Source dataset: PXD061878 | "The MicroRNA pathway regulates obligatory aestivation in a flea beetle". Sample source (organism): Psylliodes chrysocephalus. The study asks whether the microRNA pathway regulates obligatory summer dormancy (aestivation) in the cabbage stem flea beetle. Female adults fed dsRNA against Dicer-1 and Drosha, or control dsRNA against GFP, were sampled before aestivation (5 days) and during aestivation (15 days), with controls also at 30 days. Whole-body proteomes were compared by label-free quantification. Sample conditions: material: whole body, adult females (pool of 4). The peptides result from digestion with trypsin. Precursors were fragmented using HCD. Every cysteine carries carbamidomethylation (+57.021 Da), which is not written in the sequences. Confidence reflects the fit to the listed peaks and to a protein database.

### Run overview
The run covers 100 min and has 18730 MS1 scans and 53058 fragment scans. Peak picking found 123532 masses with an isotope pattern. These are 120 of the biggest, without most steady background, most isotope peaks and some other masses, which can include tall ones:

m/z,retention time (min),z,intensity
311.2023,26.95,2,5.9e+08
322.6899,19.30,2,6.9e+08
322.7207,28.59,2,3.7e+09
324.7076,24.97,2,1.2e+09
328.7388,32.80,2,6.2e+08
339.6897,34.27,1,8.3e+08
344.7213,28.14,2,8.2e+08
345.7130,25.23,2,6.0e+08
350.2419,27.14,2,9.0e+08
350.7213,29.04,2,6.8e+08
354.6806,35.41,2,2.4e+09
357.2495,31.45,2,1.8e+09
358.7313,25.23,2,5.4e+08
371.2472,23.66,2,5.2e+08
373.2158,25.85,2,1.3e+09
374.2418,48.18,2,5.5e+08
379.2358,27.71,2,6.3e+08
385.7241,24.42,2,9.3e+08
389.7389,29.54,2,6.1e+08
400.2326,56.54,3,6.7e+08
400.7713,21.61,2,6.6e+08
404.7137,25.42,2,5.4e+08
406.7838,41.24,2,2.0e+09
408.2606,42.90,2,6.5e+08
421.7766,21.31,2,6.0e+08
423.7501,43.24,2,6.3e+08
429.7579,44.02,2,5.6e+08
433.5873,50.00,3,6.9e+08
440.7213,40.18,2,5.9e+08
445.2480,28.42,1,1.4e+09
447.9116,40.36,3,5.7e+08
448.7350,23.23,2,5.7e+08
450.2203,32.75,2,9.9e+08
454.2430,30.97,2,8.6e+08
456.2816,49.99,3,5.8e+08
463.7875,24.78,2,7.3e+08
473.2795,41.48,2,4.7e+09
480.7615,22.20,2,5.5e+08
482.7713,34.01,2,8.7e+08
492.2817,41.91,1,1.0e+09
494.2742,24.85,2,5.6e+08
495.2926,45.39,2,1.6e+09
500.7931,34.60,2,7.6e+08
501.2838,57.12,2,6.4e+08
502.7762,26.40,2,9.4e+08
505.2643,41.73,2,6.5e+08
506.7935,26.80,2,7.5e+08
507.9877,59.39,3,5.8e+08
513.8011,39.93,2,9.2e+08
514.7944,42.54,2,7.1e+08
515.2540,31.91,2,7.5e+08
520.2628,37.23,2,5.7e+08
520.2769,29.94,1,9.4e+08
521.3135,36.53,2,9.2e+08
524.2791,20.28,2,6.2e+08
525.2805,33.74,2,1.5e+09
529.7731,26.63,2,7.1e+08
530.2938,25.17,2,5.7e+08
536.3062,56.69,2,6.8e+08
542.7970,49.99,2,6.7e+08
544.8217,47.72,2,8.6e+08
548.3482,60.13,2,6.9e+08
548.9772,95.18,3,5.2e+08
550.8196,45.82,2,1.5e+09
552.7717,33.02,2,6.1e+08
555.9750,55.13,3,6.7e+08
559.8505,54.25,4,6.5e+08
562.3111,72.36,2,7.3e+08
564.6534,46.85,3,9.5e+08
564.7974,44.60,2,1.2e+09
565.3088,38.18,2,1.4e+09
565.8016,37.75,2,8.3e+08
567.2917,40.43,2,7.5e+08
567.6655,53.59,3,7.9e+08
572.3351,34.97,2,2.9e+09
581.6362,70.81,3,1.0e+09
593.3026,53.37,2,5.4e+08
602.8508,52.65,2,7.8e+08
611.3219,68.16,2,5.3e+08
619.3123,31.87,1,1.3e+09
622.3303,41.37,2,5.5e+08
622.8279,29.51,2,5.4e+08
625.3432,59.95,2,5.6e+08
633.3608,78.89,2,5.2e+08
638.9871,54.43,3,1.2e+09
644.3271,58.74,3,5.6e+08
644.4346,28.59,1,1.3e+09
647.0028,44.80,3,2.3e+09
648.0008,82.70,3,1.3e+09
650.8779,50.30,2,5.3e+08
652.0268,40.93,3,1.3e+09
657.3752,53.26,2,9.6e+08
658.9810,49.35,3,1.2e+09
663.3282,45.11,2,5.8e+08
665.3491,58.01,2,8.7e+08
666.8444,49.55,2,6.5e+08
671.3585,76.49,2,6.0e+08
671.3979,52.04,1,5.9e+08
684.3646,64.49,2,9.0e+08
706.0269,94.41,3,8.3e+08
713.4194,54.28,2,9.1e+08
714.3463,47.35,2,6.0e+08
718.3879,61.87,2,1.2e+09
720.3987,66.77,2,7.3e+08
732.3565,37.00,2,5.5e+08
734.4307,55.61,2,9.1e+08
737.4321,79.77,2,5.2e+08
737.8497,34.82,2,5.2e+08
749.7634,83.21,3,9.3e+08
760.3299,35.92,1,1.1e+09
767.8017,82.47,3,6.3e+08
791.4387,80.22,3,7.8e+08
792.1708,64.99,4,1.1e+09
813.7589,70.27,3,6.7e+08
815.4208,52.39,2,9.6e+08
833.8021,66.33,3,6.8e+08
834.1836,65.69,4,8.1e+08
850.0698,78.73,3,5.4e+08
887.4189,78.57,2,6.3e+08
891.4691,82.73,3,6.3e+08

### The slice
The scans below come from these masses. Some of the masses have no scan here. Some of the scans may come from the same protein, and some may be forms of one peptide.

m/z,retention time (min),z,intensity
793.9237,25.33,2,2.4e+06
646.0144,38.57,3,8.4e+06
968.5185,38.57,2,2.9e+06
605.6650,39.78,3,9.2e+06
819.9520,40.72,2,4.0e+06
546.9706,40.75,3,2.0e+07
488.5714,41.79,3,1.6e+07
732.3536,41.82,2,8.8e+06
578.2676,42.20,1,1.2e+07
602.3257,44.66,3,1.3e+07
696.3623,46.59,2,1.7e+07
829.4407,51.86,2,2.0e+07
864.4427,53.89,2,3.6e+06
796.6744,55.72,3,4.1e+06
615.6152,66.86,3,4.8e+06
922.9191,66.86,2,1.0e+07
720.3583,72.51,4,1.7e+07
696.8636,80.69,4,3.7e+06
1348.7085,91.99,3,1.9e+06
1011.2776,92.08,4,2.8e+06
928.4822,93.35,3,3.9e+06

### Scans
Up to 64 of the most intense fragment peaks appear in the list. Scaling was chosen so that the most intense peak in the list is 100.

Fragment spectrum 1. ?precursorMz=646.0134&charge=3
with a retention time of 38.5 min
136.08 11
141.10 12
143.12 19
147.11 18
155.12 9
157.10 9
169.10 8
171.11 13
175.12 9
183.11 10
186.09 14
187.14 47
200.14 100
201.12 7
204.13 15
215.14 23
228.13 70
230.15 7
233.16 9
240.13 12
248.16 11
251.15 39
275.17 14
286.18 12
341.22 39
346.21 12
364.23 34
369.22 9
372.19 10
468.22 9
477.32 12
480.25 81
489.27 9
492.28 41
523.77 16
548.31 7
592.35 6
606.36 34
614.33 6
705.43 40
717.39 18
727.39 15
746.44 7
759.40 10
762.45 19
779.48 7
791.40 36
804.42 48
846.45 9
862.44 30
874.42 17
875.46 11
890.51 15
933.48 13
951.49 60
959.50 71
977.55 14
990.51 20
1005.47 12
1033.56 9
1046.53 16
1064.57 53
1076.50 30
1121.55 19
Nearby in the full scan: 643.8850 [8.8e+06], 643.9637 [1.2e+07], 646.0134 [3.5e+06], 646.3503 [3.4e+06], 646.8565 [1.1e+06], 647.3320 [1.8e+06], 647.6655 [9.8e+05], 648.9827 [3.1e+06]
Leading candidate: LHIIEVGQSPAGNQPFTK
Confidence in the match: very strong
Lower-ranked matches: none
Matched peaks: y1 at 147.11, y2-H2O at 230.15, y2 at 248.16, b2 at 251.15, b3 at 364.23, internal VGQS at 372.19, internal PAGNQ at 468.22, b4 at 477.32, y9^2 at 480.25, b9^2 at 489.27, y4 at 492.28, y10^2 at 523.77, b5 at 606.36, b6 at 705.43, b7 at 762.45, y7 at 791.40, y8 at 862.44, b8 at 890.51, y9 at 959.50, b9 at 977.55, y10 at 1046.53

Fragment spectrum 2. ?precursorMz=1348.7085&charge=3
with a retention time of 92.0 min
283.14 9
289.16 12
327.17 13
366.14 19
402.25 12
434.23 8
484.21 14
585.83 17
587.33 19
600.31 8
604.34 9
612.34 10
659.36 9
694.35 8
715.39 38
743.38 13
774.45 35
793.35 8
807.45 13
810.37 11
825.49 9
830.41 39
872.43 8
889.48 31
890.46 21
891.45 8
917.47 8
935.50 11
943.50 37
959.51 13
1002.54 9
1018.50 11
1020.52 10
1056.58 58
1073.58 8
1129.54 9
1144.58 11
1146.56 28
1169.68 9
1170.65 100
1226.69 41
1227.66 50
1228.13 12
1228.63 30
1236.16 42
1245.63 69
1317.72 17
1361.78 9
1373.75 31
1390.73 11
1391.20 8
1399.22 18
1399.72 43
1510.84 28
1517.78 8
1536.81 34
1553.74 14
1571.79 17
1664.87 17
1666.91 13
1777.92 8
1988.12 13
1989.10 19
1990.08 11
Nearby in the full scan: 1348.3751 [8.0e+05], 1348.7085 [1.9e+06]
Leading candidate: TPATIQMFQQVPTQPGQNSPLLQYFGILLDQGQLNR with an M+2 precursor
Confidence in the match: very strong
Lower-ranked matches: none
Matched peaks: internal QPG at 283.14, y2 at 289.16, internal PTQ at 327.17, y3 at 402.25, y5 at 587.33, b6 at 612.34, y6 at 715.39, b7 at 743.38, y7 at 830.41, b8-H2O at 872.43, y15^2 at 889.48, b8 at 890.46, y8 at 943.50, b9 at 1018.50, y9 at 1056.58, b10-NH3 at 1129.54, b10 at 1146.56, y10 at 1169.68, y11 at 1226.69, y22-NH3^2 at 1227.66, y22^2 at 1236.16, b11 at 1245.63, y12 at 1373.75, y25-NH3^2 at 1390.73, y25^2 at 1399.22, y25^2+i at 1399.72, y13 at 1536.81, b14 at 1571.79, y14 at 1664.87, y15 at 1777.92, y17 at 1988.12, y17+i at 1989.10

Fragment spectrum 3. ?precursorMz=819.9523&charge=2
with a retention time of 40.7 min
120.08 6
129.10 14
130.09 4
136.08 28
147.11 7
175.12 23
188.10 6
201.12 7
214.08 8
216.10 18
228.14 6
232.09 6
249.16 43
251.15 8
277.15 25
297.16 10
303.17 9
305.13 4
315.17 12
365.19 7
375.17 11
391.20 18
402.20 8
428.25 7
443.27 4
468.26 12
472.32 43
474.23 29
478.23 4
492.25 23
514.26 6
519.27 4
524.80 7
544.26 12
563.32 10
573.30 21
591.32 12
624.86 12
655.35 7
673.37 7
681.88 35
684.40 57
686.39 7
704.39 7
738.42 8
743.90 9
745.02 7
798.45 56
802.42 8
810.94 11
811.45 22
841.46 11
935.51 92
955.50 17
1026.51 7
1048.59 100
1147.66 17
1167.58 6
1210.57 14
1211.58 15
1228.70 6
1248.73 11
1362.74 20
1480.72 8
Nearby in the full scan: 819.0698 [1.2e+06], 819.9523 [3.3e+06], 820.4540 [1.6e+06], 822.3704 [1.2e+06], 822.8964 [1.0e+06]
Leading candidate: YINTVLHNPDLALR
Confidence in the match: very strong
Lower-ranked matches: none
Matched peaks: immonium Y at 136.08, y1 at 175.12, internal NT-CO at 188.10, internal TV at 201.12, internal NT at 216.10, internal IN at 228.14, a2 at 249.16, internal LH at 251.15, b2 at 277.15, internal NTV-H2O at 297.16, internal NTV at 315.17, internal LHN at 365.19, b3 at 391.20, internal INTV at 428.25, y8^2 at 468.26, y4 at 472.32, b4-H2O at 474.23, b4 at 492.25, y9^2 at 524.80, a5 at 563.32, b5-H2O at 573.30, b5 at 591.32, y11^2 at 624.86, y12-NH3^2 at 673.37, y12^2 at 681.88, y6 at 684.40, b6-H2O at 686.39, b6 at 704.39, y13^2 at 738.42, y7 at 798.45, precursor-H2O^2 at 810.94, precursor-NH3^2 at 811.45, b7 at 841.46, y8 at 935.51, b8 at 955.50, y9 at 1048.59, y10 at 1147.66, b10 at 1167.58, y12 at 1362.74

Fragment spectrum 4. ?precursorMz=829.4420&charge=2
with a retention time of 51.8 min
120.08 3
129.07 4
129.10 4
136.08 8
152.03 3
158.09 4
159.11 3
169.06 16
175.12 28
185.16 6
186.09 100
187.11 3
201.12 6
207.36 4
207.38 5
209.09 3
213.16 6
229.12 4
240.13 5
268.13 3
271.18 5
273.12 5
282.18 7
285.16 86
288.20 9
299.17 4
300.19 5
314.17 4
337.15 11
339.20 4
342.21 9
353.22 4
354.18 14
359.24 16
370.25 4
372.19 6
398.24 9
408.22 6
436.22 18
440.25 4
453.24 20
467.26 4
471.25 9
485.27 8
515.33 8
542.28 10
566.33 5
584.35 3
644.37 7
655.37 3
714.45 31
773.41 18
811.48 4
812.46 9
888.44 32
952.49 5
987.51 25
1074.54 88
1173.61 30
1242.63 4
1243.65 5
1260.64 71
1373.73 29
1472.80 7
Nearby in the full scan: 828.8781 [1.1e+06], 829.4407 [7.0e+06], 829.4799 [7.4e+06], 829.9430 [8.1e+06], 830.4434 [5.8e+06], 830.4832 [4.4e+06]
Leading candidate: GQVLSVSVDEENIIR
Confidence in the match: very strong
Lower-ranked matches: none
Matched peaks: a2 at 158.09, internal SV-CO at 159.11, b2-NH3 at 169.06, y1 at 175.12, internal VL-CO at 185.16, b2 at 186.09, internal SV at 187.11, internal LS at 201.12, internal VL at 213.16, b3-NH3 at 268.13, y2-NH3 at 271.18, internal VLS-H2O at 282.18, b3 at 285.16, y2 at 288.20, internal VLS at 300.19, a4 at 370.25, b4 at 398.24, b5-H2O at 467.26, b5 at 485.27, y4 at 515.33, b6-H2O at 566.33, y5 at 644.37, y6 at 773.41, y7 at 888.44, y8 at 987.51, y9 at 1074.54, y10 at 1173.61, y11-H2O at 1242.63, y11 at 1260.64, y12 at 1373.73, y13 at 1472.80

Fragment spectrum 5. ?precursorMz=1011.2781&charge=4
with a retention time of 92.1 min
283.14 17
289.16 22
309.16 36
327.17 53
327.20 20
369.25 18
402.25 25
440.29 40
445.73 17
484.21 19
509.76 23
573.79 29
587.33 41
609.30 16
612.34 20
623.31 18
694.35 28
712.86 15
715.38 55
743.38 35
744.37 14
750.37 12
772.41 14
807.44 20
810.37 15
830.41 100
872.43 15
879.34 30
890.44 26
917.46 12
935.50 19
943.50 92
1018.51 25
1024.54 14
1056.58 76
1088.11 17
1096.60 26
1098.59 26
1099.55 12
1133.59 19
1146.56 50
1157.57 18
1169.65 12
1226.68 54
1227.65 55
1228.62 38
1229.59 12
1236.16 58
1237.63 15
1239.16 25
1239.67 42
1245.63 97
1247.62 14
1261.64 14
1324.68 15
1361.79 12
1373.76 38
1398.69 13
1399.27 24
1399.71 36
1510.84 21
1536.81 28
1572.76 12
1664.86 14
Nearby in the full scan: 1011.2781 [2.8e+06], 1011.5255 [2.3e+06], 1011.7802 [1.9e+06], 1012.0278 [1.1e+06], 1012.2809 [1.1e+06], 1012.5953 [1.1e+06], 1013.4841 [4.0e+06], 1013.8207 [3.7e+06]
Leading candidate: TPATIQMFQQVPTQPGQNSPLLQYFGILLDQGQLNR
Confidence in the match: very strong
Lower-ranked matches: none
Matched peaks: internal QPG at 283.14, y2 at 289.16, internal PTQ-H2O at 309.16, internal PTQ at 327.17, y3 at 402.25, y5 at 587.33, internal PTQPGQ at 609.30, b6 at 612.34, y6 at 715.38, b7 at 743.38, y7 at 830.41, b8-H2O at 872.43, b8 at 890.44, y8 at 943.50, b9 at 1018.51, y9 at 1056.58, b10 at 1146.56, y11 at 1226.68, y22-NH3^2 at 1227.65, y22^2 at 1236.16, b11 at 1245.63, b12-H2O at 1324.68, y12 at 1373.76, y13 at 1536.81

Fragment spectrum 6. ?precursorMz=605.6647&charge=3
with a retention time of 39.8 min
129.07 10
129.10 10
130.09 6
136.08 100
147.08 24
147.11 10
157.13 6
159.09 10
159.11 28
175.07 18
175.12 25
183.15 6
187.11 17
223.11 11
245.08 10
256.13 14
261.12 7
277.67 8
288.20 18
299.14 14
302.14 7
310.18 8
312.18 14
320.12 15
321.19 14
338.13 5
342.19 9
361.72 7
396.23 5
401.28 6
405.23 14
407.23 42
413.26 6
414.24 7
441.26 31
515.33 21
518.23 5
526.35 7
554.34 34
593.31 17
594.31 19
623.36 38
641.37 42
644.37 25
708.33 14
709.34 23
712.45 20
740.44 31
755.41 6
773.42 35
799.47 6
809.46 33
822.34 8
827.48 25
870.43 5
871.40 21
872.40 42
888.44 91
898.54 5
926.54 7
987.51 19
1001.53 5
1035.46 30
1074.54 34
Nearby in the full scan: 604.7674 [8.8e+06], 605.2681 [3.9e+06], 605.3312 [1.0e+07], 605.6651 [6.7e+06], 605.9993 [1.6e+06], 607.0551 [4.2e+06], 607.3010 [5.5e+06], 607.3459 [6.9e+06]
Leading candidate: RGQVLSVSVDEENIIR with an M+1 precursor
Confidence in the match: very strong
Lower-ranked matches: none
Matched peaks: internal SV-CO at 159.11, y1 at 175.12, internal SV at 187.11, internal DE at 245.08, b5^2 at 277.67, y2 at 288.20, b6-H2O^2 at 312.18, b6^2 at 321.19, b3 at 342.19, b7-H2O^2 at 361.72, y3 at 401.28, b8-H2O^2 at 405.23, a4 at 413.26, b8^2 at 414.24, b4 at 441.26, y4 at 515.33, a5 at 526.35, b5 at 554.34, b6-H2O at 623.36, b6 at 641.37, y5 at 644.37, a7 at 712.45, b7 at 740.44, y6 at 773.42, b8-H2O at 809.46, b8 at 827.48, y7-H2O at 870.43, y7 at 888.44, a9 at 898.54, b9 at 926.54, y8 at 987.51, y9 at 1074.54

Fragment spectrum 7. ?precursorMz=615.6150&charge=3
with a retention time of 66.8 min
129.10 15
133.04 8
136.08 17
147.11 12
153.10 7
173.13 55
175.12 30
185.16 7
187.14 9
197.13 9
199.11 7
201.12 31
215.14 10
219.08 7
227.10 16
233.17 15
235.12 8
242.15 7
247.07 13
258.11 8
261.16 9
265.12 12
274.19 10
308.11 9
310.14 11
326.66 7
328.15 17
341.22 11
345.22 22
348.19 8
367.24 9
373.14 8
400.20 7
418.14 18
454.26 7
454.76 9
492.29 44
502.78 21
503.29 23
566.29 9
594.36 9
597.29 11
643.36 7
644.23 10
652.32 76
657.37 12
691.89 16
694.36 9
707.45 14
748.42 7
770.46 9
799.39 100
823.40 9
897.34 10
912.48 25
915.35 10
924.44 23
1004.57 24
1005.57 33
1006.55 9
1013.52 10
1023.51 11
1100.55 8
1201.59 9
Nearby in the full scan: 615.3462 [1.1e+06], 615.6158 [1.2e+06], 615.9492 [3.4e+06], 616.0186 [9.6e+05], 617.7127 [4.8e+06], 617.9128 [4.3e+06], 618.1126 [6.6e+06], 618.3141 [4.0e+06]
Leading candidate: MDGNPETSTLFCFAVR
Confidence in the match: very strong
Lower-ranked matches: none
Matched peaks: immonium C(cam) at 133.04, y1 at 175.12, a2 at 219.08, b2 at 247.07, y2 at 274.19, internal PET-H2O at 310.14, y5^2 at 326.66, internal PET at 328.15, y3 at 345.22, y6^2 at 400.20, b4 at 418.14, y4 at 492.29, b6 at 644.23, y5 at 652.32, y6 at 799.39, y7 at 912.48, b9-H2O at 915.35, y8 at 1013.52, y9 at 1100.55

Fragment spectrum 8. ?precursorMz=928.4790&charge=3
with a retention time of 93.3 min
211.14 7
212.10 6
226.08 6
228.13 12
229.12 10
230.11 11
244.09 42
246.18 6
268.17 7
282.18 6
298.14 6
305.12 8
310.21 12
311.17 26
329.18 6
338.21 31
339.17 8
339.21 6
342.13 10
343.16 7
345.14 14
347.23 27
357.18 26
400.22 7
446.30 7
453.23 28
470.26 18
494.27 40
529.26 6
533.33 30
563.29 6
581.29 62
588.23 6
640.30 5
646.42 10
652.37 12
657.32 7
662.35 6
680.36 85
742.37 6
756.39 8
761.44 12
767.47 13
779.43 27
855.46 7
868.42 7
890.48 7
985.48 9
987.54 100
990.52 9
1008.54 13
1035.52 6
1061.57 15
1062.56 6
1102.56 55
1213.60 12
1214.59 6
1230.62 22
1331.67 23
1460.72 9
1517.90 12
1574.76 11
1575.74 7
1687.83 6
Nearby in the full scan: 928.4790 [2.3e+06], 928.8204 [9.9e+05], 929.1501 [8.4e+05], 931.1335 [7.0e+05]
Leading candidate: QLIDQVVQTALNETQDPEDISVTVK
Confidence in the match: very strong
Lower-ranked matches: none
Matched peaks: internal QT-H2O at 212.10, internal QV at 228.13, internal ID at 229.12, internal QT at 230.11, internal DQ at 244.09, y2 at 246.18, internal VQT-H2O at 311.17, internal VQT at 329.18, b3-NH3 at 338.21, internal DPE at 342.13, internal DQV at 343.16, internal NET at 345.14, y3 at 347.23, internal IDQ at 357.18, internal VQTA at 400.22, y4 at 446.30, b4-NH3 at 453.23, b4 at 470.26, y9^2 at 494.27, y5 at 533.33, b5-NH3 at 581.29, y6 at 646.42, b6-NH3 at 680.36, y7 at 761.44, b7-NH3 at 779.43, y8 at 890.48, y18-H2O^2 at 985.48, y9 at 987.54, b9-NH3 at 1008.54, y19-NH3^2 at 1035.52, y10 at 1102.56, y11-NH3 at 1213.60, y11 at 1230.62, y12 at 1331.67, y13 at 1460.72, y14 at 1574.76, y15 at 1687.83

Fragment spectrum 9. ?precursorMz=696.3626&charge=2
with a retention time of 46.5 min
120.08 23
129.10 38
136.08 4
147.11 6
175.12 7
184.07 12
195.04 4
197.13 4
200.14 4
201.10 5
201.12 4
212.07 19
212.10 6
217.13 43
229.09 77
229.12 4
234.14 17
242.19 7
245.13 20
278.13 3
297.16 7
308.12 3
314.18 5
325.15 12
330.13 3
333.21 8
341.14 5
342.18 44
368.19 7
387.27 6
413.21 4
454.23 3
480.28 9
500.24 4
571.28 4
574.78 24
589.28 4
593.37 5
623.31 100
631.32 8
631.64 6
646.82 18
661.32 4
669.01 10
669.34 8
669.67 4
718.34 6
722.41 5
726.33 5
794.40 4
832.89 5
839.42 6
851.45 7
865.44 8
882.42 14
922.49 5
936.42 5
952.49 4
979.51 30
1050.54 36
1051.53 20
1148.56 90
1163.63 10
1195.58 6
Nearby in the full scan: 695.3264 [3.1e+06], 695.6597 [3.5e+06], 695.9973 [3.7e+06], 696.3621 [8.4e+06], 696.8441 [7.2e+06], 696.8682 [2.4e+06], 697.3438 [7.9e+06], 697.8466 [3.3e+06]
Leading candidate: NNLAGAEELFVSK
Confidence in the match: very strong
Lower-ranked matches: none
Matched peaks: immonium F at 120.08, y1-H2O at 129.10, y1 at 147.11, a2 at 201.10, b2-NH3 at 212.07, b2 at 229.09, y2 at 234.14, a3 at 314.18, b3-NH3 at 325.15, internal AEE at 330.13, y3 at 333.21, b3 at 342.18, b4 at 413.21, y4 at 480.28, y5 at 593.37, y6 at 722.41, y7 at 851.45, y8 at 922.49, y9 at 979.51, y10 at 1050.54, y11 at 1163.63
Looks chimeric with: FPPGEAYEDVIR (2+, m/z 696.84): y1 at 175.12, b2 at 245.13, y3 at 387.27, y6 at 794.40, y7 at 865.44, y10 at 1148.56

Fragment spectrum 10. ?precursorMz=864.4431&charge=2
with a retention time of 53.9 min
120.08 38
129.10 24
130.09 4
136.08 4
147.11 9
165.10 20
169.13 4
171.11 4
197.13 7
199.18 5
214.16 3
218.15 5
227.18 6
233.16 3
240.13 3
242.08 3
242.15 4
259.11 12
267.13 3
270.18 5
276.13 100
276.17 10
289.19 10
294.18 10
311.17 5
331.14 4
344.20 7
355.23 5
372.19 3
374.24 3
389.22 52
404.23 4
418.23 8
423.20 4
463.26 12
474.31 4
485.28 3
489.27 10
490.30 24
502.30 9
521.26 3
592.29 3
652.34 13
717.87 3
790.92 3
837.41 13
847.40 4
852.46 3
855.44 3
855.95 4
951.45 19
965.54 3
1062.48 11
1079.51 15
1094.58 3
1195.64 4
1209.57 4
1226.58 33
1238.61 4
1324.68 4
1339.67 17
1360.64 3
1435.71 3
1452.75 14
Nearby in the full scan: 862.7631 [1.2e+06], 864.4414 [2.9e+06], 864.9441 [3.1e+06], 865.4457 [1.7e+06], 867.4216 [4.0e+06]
Leading candidate: FQLLFQNGQYAEAAK
Confidence in the match: very strong
Lower-ranked matches: none
Matched peaks: immonium F at 120.08, y1-H2O at 129.10, y1-NH3 at 130.09, immonium Y at 136.08, y1 at 147.11, internal LL-CO at 199.18, internal QL-CO at 214.16, y2 at 218.15, internal LL at 227.18, internal QL at 242.15, b2-NH3 at 259.11, b2 at 276.13, y3 at 289.19, internal QLL at 355.23, b3-NH3 at 372.19, internal LLF at 374.24, b3 at 389.22, y4 at 418.23, a4 at 474.31, b4-NH3 at 485.28, y5 at 489.27, b4 at 502.30, y6 at 652.34, y13-H2O^2 at 717.87, y8 at 837.41, precursor-H2O^2 at 855.44, precursor-H2O^2+i at 855.95, y9 at 951.45, y10-NH3 at 1062.48, y10 at 1079.51, y11 at 1226.58, y12 at 1339.67, y13 at 1452.75

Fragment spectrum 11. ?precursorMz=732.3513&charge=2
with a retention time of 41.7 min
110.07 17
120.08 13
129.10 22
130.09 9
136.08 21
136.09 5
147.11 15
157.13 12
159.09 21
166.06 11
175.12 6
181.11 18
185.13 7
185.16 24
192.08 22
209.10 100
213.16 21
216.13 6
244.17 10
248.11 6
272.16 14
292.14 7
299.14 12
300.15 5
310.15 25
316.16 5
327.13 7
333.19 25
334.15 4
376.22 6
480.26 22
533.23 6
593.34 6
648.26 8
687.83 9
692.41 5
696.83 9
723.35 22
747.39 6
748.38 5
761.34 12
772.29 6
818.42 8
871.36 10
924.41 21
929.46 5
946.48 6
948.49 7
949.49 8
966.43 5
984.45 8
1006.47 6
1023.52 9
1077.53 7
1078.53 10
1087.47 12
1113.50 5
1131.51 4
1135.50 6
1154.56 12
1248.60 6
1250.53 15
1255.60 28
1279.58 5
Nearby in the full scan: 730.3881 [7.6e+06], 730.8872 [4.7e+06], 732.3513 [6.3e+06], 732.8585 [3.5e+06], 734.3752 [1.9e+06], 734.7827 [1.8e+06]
Leading candidate: AHTMSEDVIFWK
Confidence in the match: very strong
Lower-ranked matches: none
Matched peaks: immonium H at 110.07, immonium F at 120.08, y1-H2O at 129.10, y1-NH3 at 130.09, y1 at 147.11, immonium W at 159.09, a2 at 181.11, internal VI-CO at 185.16, b2 at 209.10, internal VI at 213.16, b3-H2O at 292.14, b3 at 310.15, y2-NH3 at 316.16, y2 at 333.19, internal FW at 334.15, y3 at 480.26, y4 at 593.34, y11-H2O^2 at 687.83, y5 at 692.41, y11^2 at 696.83, precursor-H2O^2 at 723.35, b7 at 772.29, b8 at 871.36, b9-H2O at 966.43, b9 at 984.45, y8 at 1023.52, b10-H2O at 1113.50, b10 at 1131.51, y9 at 1154.56, y10 at 1255.60

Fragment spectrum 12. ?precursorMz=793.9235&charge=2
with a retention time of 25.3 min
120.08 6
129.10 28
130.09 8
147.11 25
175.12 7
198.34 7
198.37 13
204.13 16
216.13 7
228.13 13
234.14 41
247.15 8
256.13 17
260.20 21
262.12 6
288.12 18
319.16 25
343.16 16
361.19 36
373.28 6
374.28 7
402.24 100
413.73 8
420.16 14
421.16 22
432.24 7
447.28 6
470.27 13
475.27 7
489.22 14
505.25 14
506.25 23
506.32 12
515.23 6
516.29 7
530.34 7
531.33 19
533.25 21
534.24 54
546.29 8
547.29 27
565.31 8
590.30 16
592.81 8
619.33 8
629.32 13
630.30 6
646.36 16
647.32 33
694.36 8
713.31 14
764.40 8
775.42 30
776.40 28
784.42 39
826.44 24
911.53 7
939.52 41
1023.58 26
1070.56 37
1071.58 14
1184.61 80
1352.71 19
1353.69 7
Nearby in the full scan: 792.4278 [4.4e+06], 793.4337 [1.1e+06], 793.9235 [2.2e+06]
Leading candidate: RPITAESAIMNPASK with an M+1 precursor
Confidence in the match: strong
Lower-ranked matches: none
Matched peaks: y1-H2O at 129.10, y1-NH3 at 130.09, y1 at 147.11, y2-H2O at 216.13, y2 at 234.14, internal PAS at 256.13, internal AES at 288.12, y4 at 402.24, b8^2 at 413.73, b9^2 at 470.27, y5 at 516.29, b11^2 at 592.81, y6-H2O at 629.32, y6-NH3 at 630.30, y6 at 647.32, precursor-H2O^2 at 784.42, b8 at 826.44, a9 at 911.53, b9 at 939.52, b10 at 1070.56, b11 at 1184.61, b13 at 1352.71

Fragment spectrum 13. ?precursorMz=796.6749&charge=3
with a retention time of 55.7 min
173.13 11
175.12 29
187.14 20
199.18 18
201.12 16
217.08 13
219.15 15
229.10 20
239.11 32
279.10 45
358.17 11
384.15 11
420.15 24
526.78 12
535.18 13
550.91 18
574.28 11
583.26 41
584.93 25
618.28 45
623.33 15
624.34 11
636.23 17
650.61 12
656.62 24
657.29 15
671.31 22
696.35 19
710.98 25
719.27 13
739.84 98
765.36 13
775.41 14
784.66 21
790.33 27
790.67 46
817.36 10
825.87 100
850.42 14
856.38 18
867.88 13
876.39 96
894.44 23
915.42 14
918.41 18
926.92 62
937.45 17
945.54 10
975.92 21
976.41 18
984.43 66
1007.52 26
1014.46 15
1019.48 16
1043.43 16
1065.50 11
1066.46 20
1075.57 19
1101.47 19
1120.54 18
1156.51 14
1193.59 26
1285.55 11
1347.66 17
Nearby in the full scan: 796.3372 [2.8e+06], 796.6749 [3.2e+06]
Leading candidate: YGYIHMYDIESGTCIYMNR with an M+2 precursor
Confidence in the match: strong
Lower-ranked matches: none
Matched peaks: y1 at 175.12, b3 at 384.15, y4 at 583.26, y5 at 696.35, precursor-NH3^3 at 790.33, precursor-NH3^3+i at 790.67, y6 at 856.38, y14-H2O^2 at 867.88, y8 at 1014.46, b8 at 1043.43, y9 at 1101.47, b9 at 1156.51, b10 at 1285.55

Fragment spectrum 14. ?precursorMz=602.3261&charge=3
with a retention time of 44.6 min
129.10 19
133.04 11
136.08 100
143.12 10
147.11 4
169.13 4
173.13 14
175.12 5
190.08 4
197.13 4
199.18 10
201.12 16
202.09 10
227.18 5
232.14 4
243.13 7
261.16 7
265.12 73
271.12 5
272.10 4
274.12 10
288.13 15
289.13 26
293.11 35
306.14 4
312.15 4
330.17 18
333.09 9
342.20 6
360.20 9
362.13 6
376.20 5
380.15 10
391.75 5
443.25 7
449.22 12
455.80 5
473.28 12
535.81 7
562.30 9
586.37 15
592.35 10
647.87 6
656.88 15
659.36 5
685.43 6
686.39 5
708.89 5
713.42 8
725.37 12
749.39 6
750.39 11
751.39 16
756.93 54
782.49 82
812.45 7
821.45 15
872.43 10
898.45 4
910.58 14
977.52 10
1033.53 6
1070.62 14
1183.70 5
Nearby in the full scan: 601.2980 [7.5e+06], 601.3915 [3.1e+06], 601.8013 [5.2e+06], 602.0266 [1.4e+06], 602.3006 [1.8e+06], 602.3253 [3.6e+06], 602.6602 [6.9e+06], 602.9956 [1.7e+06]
Leading candidate: YESLELCKPVLLQGR
Confidence in the match: very strong
Lower-ranked matches: none
Matched peaks: immonium C(cam) at 133.04, immonium Y at 136.08, internal PV-CO at 169.13, internal SL-CO at 173.13, y1 at 175.12, internal PV at 197.13, internal LL-CO at 199.18, internal SL at 201.12, internal LL at 227.18, y2 at 232.14, internal LE at 243.13, a2 at 265.12, internal LC at 274.12, internal CK at 289.13, b2 at 293.11, internal ESL-H2O at 312.15, internal ESL at 330.17, y3 at 360.20, b3-H2O at 362.13, b3 at 380.15, y7^2 at 391.75, internal SLEL at 443.25, y8^2 at 455.80, y4 at 473.28, y9^2 at 535.81, y5 at 586.37, y10^2 at 592.35, y11-H2O^2 at 647.87, y11^2 at 656.88, y12^2 at 713.42, y13^2 at 756.93, y7 at 782.49, y14-H2O^2 at 812.45, y14^2 at 821.45, y8 at 910.58, y9 at 1070.62, y10 at 1183.70
Looks chimeric with: DGCFYIGMGGK (2+, m/z 602.76): y1 at 147.11, y3 at 261.16, b3 at 333.09, y5 at 449.22, y6 at 562.30, y7 at 725.37, y8 at 872.43

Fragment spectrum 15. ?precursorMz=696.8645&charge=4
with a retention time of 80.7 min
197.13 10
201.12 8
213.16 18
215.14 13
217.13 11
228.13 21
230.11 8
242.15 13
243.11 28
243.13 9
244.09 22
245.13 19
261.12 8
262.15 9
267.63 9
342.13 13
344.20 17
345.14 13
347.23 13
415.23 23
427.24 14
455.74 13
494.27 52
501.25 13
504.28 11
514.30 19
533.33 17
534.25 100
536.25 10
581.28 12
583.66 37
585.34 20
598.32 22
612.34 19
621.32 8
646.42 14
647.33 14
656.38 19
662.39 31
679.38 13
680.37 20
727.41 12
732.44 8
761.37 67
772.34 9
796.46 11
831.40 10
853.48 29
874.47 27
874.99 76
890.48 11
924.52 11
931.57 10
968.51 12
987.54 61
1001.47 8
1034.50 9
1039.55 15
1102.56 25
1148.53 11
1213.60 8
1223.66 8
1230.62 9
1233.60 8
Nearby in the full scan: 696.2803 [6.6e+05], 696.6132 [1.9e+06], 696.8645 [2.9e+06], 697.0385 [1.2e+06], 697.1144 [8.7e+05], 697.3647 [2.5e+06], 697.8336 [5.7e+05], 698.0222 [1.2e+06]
Leading candidate: QLIDQVVQTALNETQDPEDISVTVK with an M+1 precursor
Confidence in the match: strong
Lower-ranked matches: none
Matched peaks: y4-NH3^2 at 215.14, b2 at 242.15, internal DPE at 342.13, internal NET at 345.14, y3 at 347.23, y9^2 at 494.27, y5 at 533.33, b5 at 598.32, y6 at 646.42, b6-H2O at 679.38, b6-NH3 at 680.37, b7 at 796.46, y8 at 890.48, b8 at 924.52, y9 at 987.54, y10 at 1102.56, y11-NH3 at 1213.60, y11 at 1230.62

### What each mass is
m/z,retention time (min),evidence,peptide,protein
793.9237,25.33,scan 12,RPITAESAIMNPASK with an M+1 precursor,Clathrin heavy chain (A0A9P0GDL2)
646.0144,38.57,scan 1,LHIIEVGQSPAGNQPFTK,Clathrin heavy chain (A0A9P0GDL2)
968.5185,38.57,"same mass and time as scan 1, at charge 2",LHIIEVGQSPAGNQPFTK,Clathrin heavy chain (A0A9P0GDL2)
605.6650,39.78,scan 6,RGQVLSVSVDEENIIR with an M+1 precursor,Clathrin heavy chain (A0A9P0GDL2)
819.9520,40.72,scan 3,YINTVLHNPDLALR,Clathrin heavy chain (A0A9P0GDL2)
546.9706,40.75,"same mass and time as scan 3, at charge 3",YINTVLHNPDLALR,Clathrin heavy chain (A0A9P0GDL2)
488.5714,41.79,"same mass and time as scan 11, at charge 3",AHTMSEDVIFWK,Clathrin heavy chain (A0A9P0GDL2)
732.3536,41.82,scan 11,AHTMSEDVIFWK,Clathrin heavy chain (A0A9P0GDL2)
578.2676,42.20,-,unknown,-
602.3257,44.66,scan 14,YESLELCKPVLLQGR,Clathrin heavy chain (A0A9P0GDL2)
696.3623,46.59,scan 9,NNLAGAEELFVSK,Clathrin heavy chain (A0A9P0GDL2)
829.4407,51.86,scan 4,GQVLSVSVDEENIIR,Clathrin heavy chain (A0A9P0GDL2)
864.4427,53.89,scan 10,FQLLFQNGQYAEAAK,Clathrin heavy chain (A0A9P0GDL2)
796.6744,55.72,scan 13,YGYIHMYDIESGTCIYMNR with an M+2 precursor,Clathrin heavy chain (A0A9P0GDL2)
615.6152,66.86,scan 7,MDGNPETSTLFCFAVR,Clathrin heavy chain (A0A9P0GDL2)
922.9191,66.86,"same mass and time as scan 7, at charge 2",MDGNPETSTLFCFAVR,Clathrin heavy chain (A0A9P0GDL2)
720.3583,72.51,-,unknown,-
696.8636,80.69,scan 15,QLIDQVVQTALNETQDPEDISVTVK with an M+1 precursor,Clathrin heavy chain (A0A9P0GDL2)
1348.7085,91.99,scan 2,TPATIQMFQQVPTQPGQNSPLLQYFGILLDQGQLNR with an M+2 precursor,Clathrin heavy chain (A0A9P0GDL2)
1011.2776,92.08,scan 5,TPATIQMFQQVPTQPGQNSPLLQYFGILLDQGQLNR,Clathrin heavy chain (A0A9P0GDL2)
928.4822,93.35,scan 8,QLIDQVVQTALNETQDPEDISVTVK,Clathrin heavy chain (A0A9P0GDL2)

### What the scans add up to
- Scans 1, 2, 3, 4, 5, 6, 7, 8, 9, 10, 11, 12, 13, 14 and 15: 13 peptides of Clathrin heavy chain (PSYICH_LOCUS11920, A0A9P0GDL2). These scans cover residues 65-79, 108-119, 213-228, 235-252, 286-304, 328-357, 362-389, 401-451 and 976-1000 of its 1684 residues.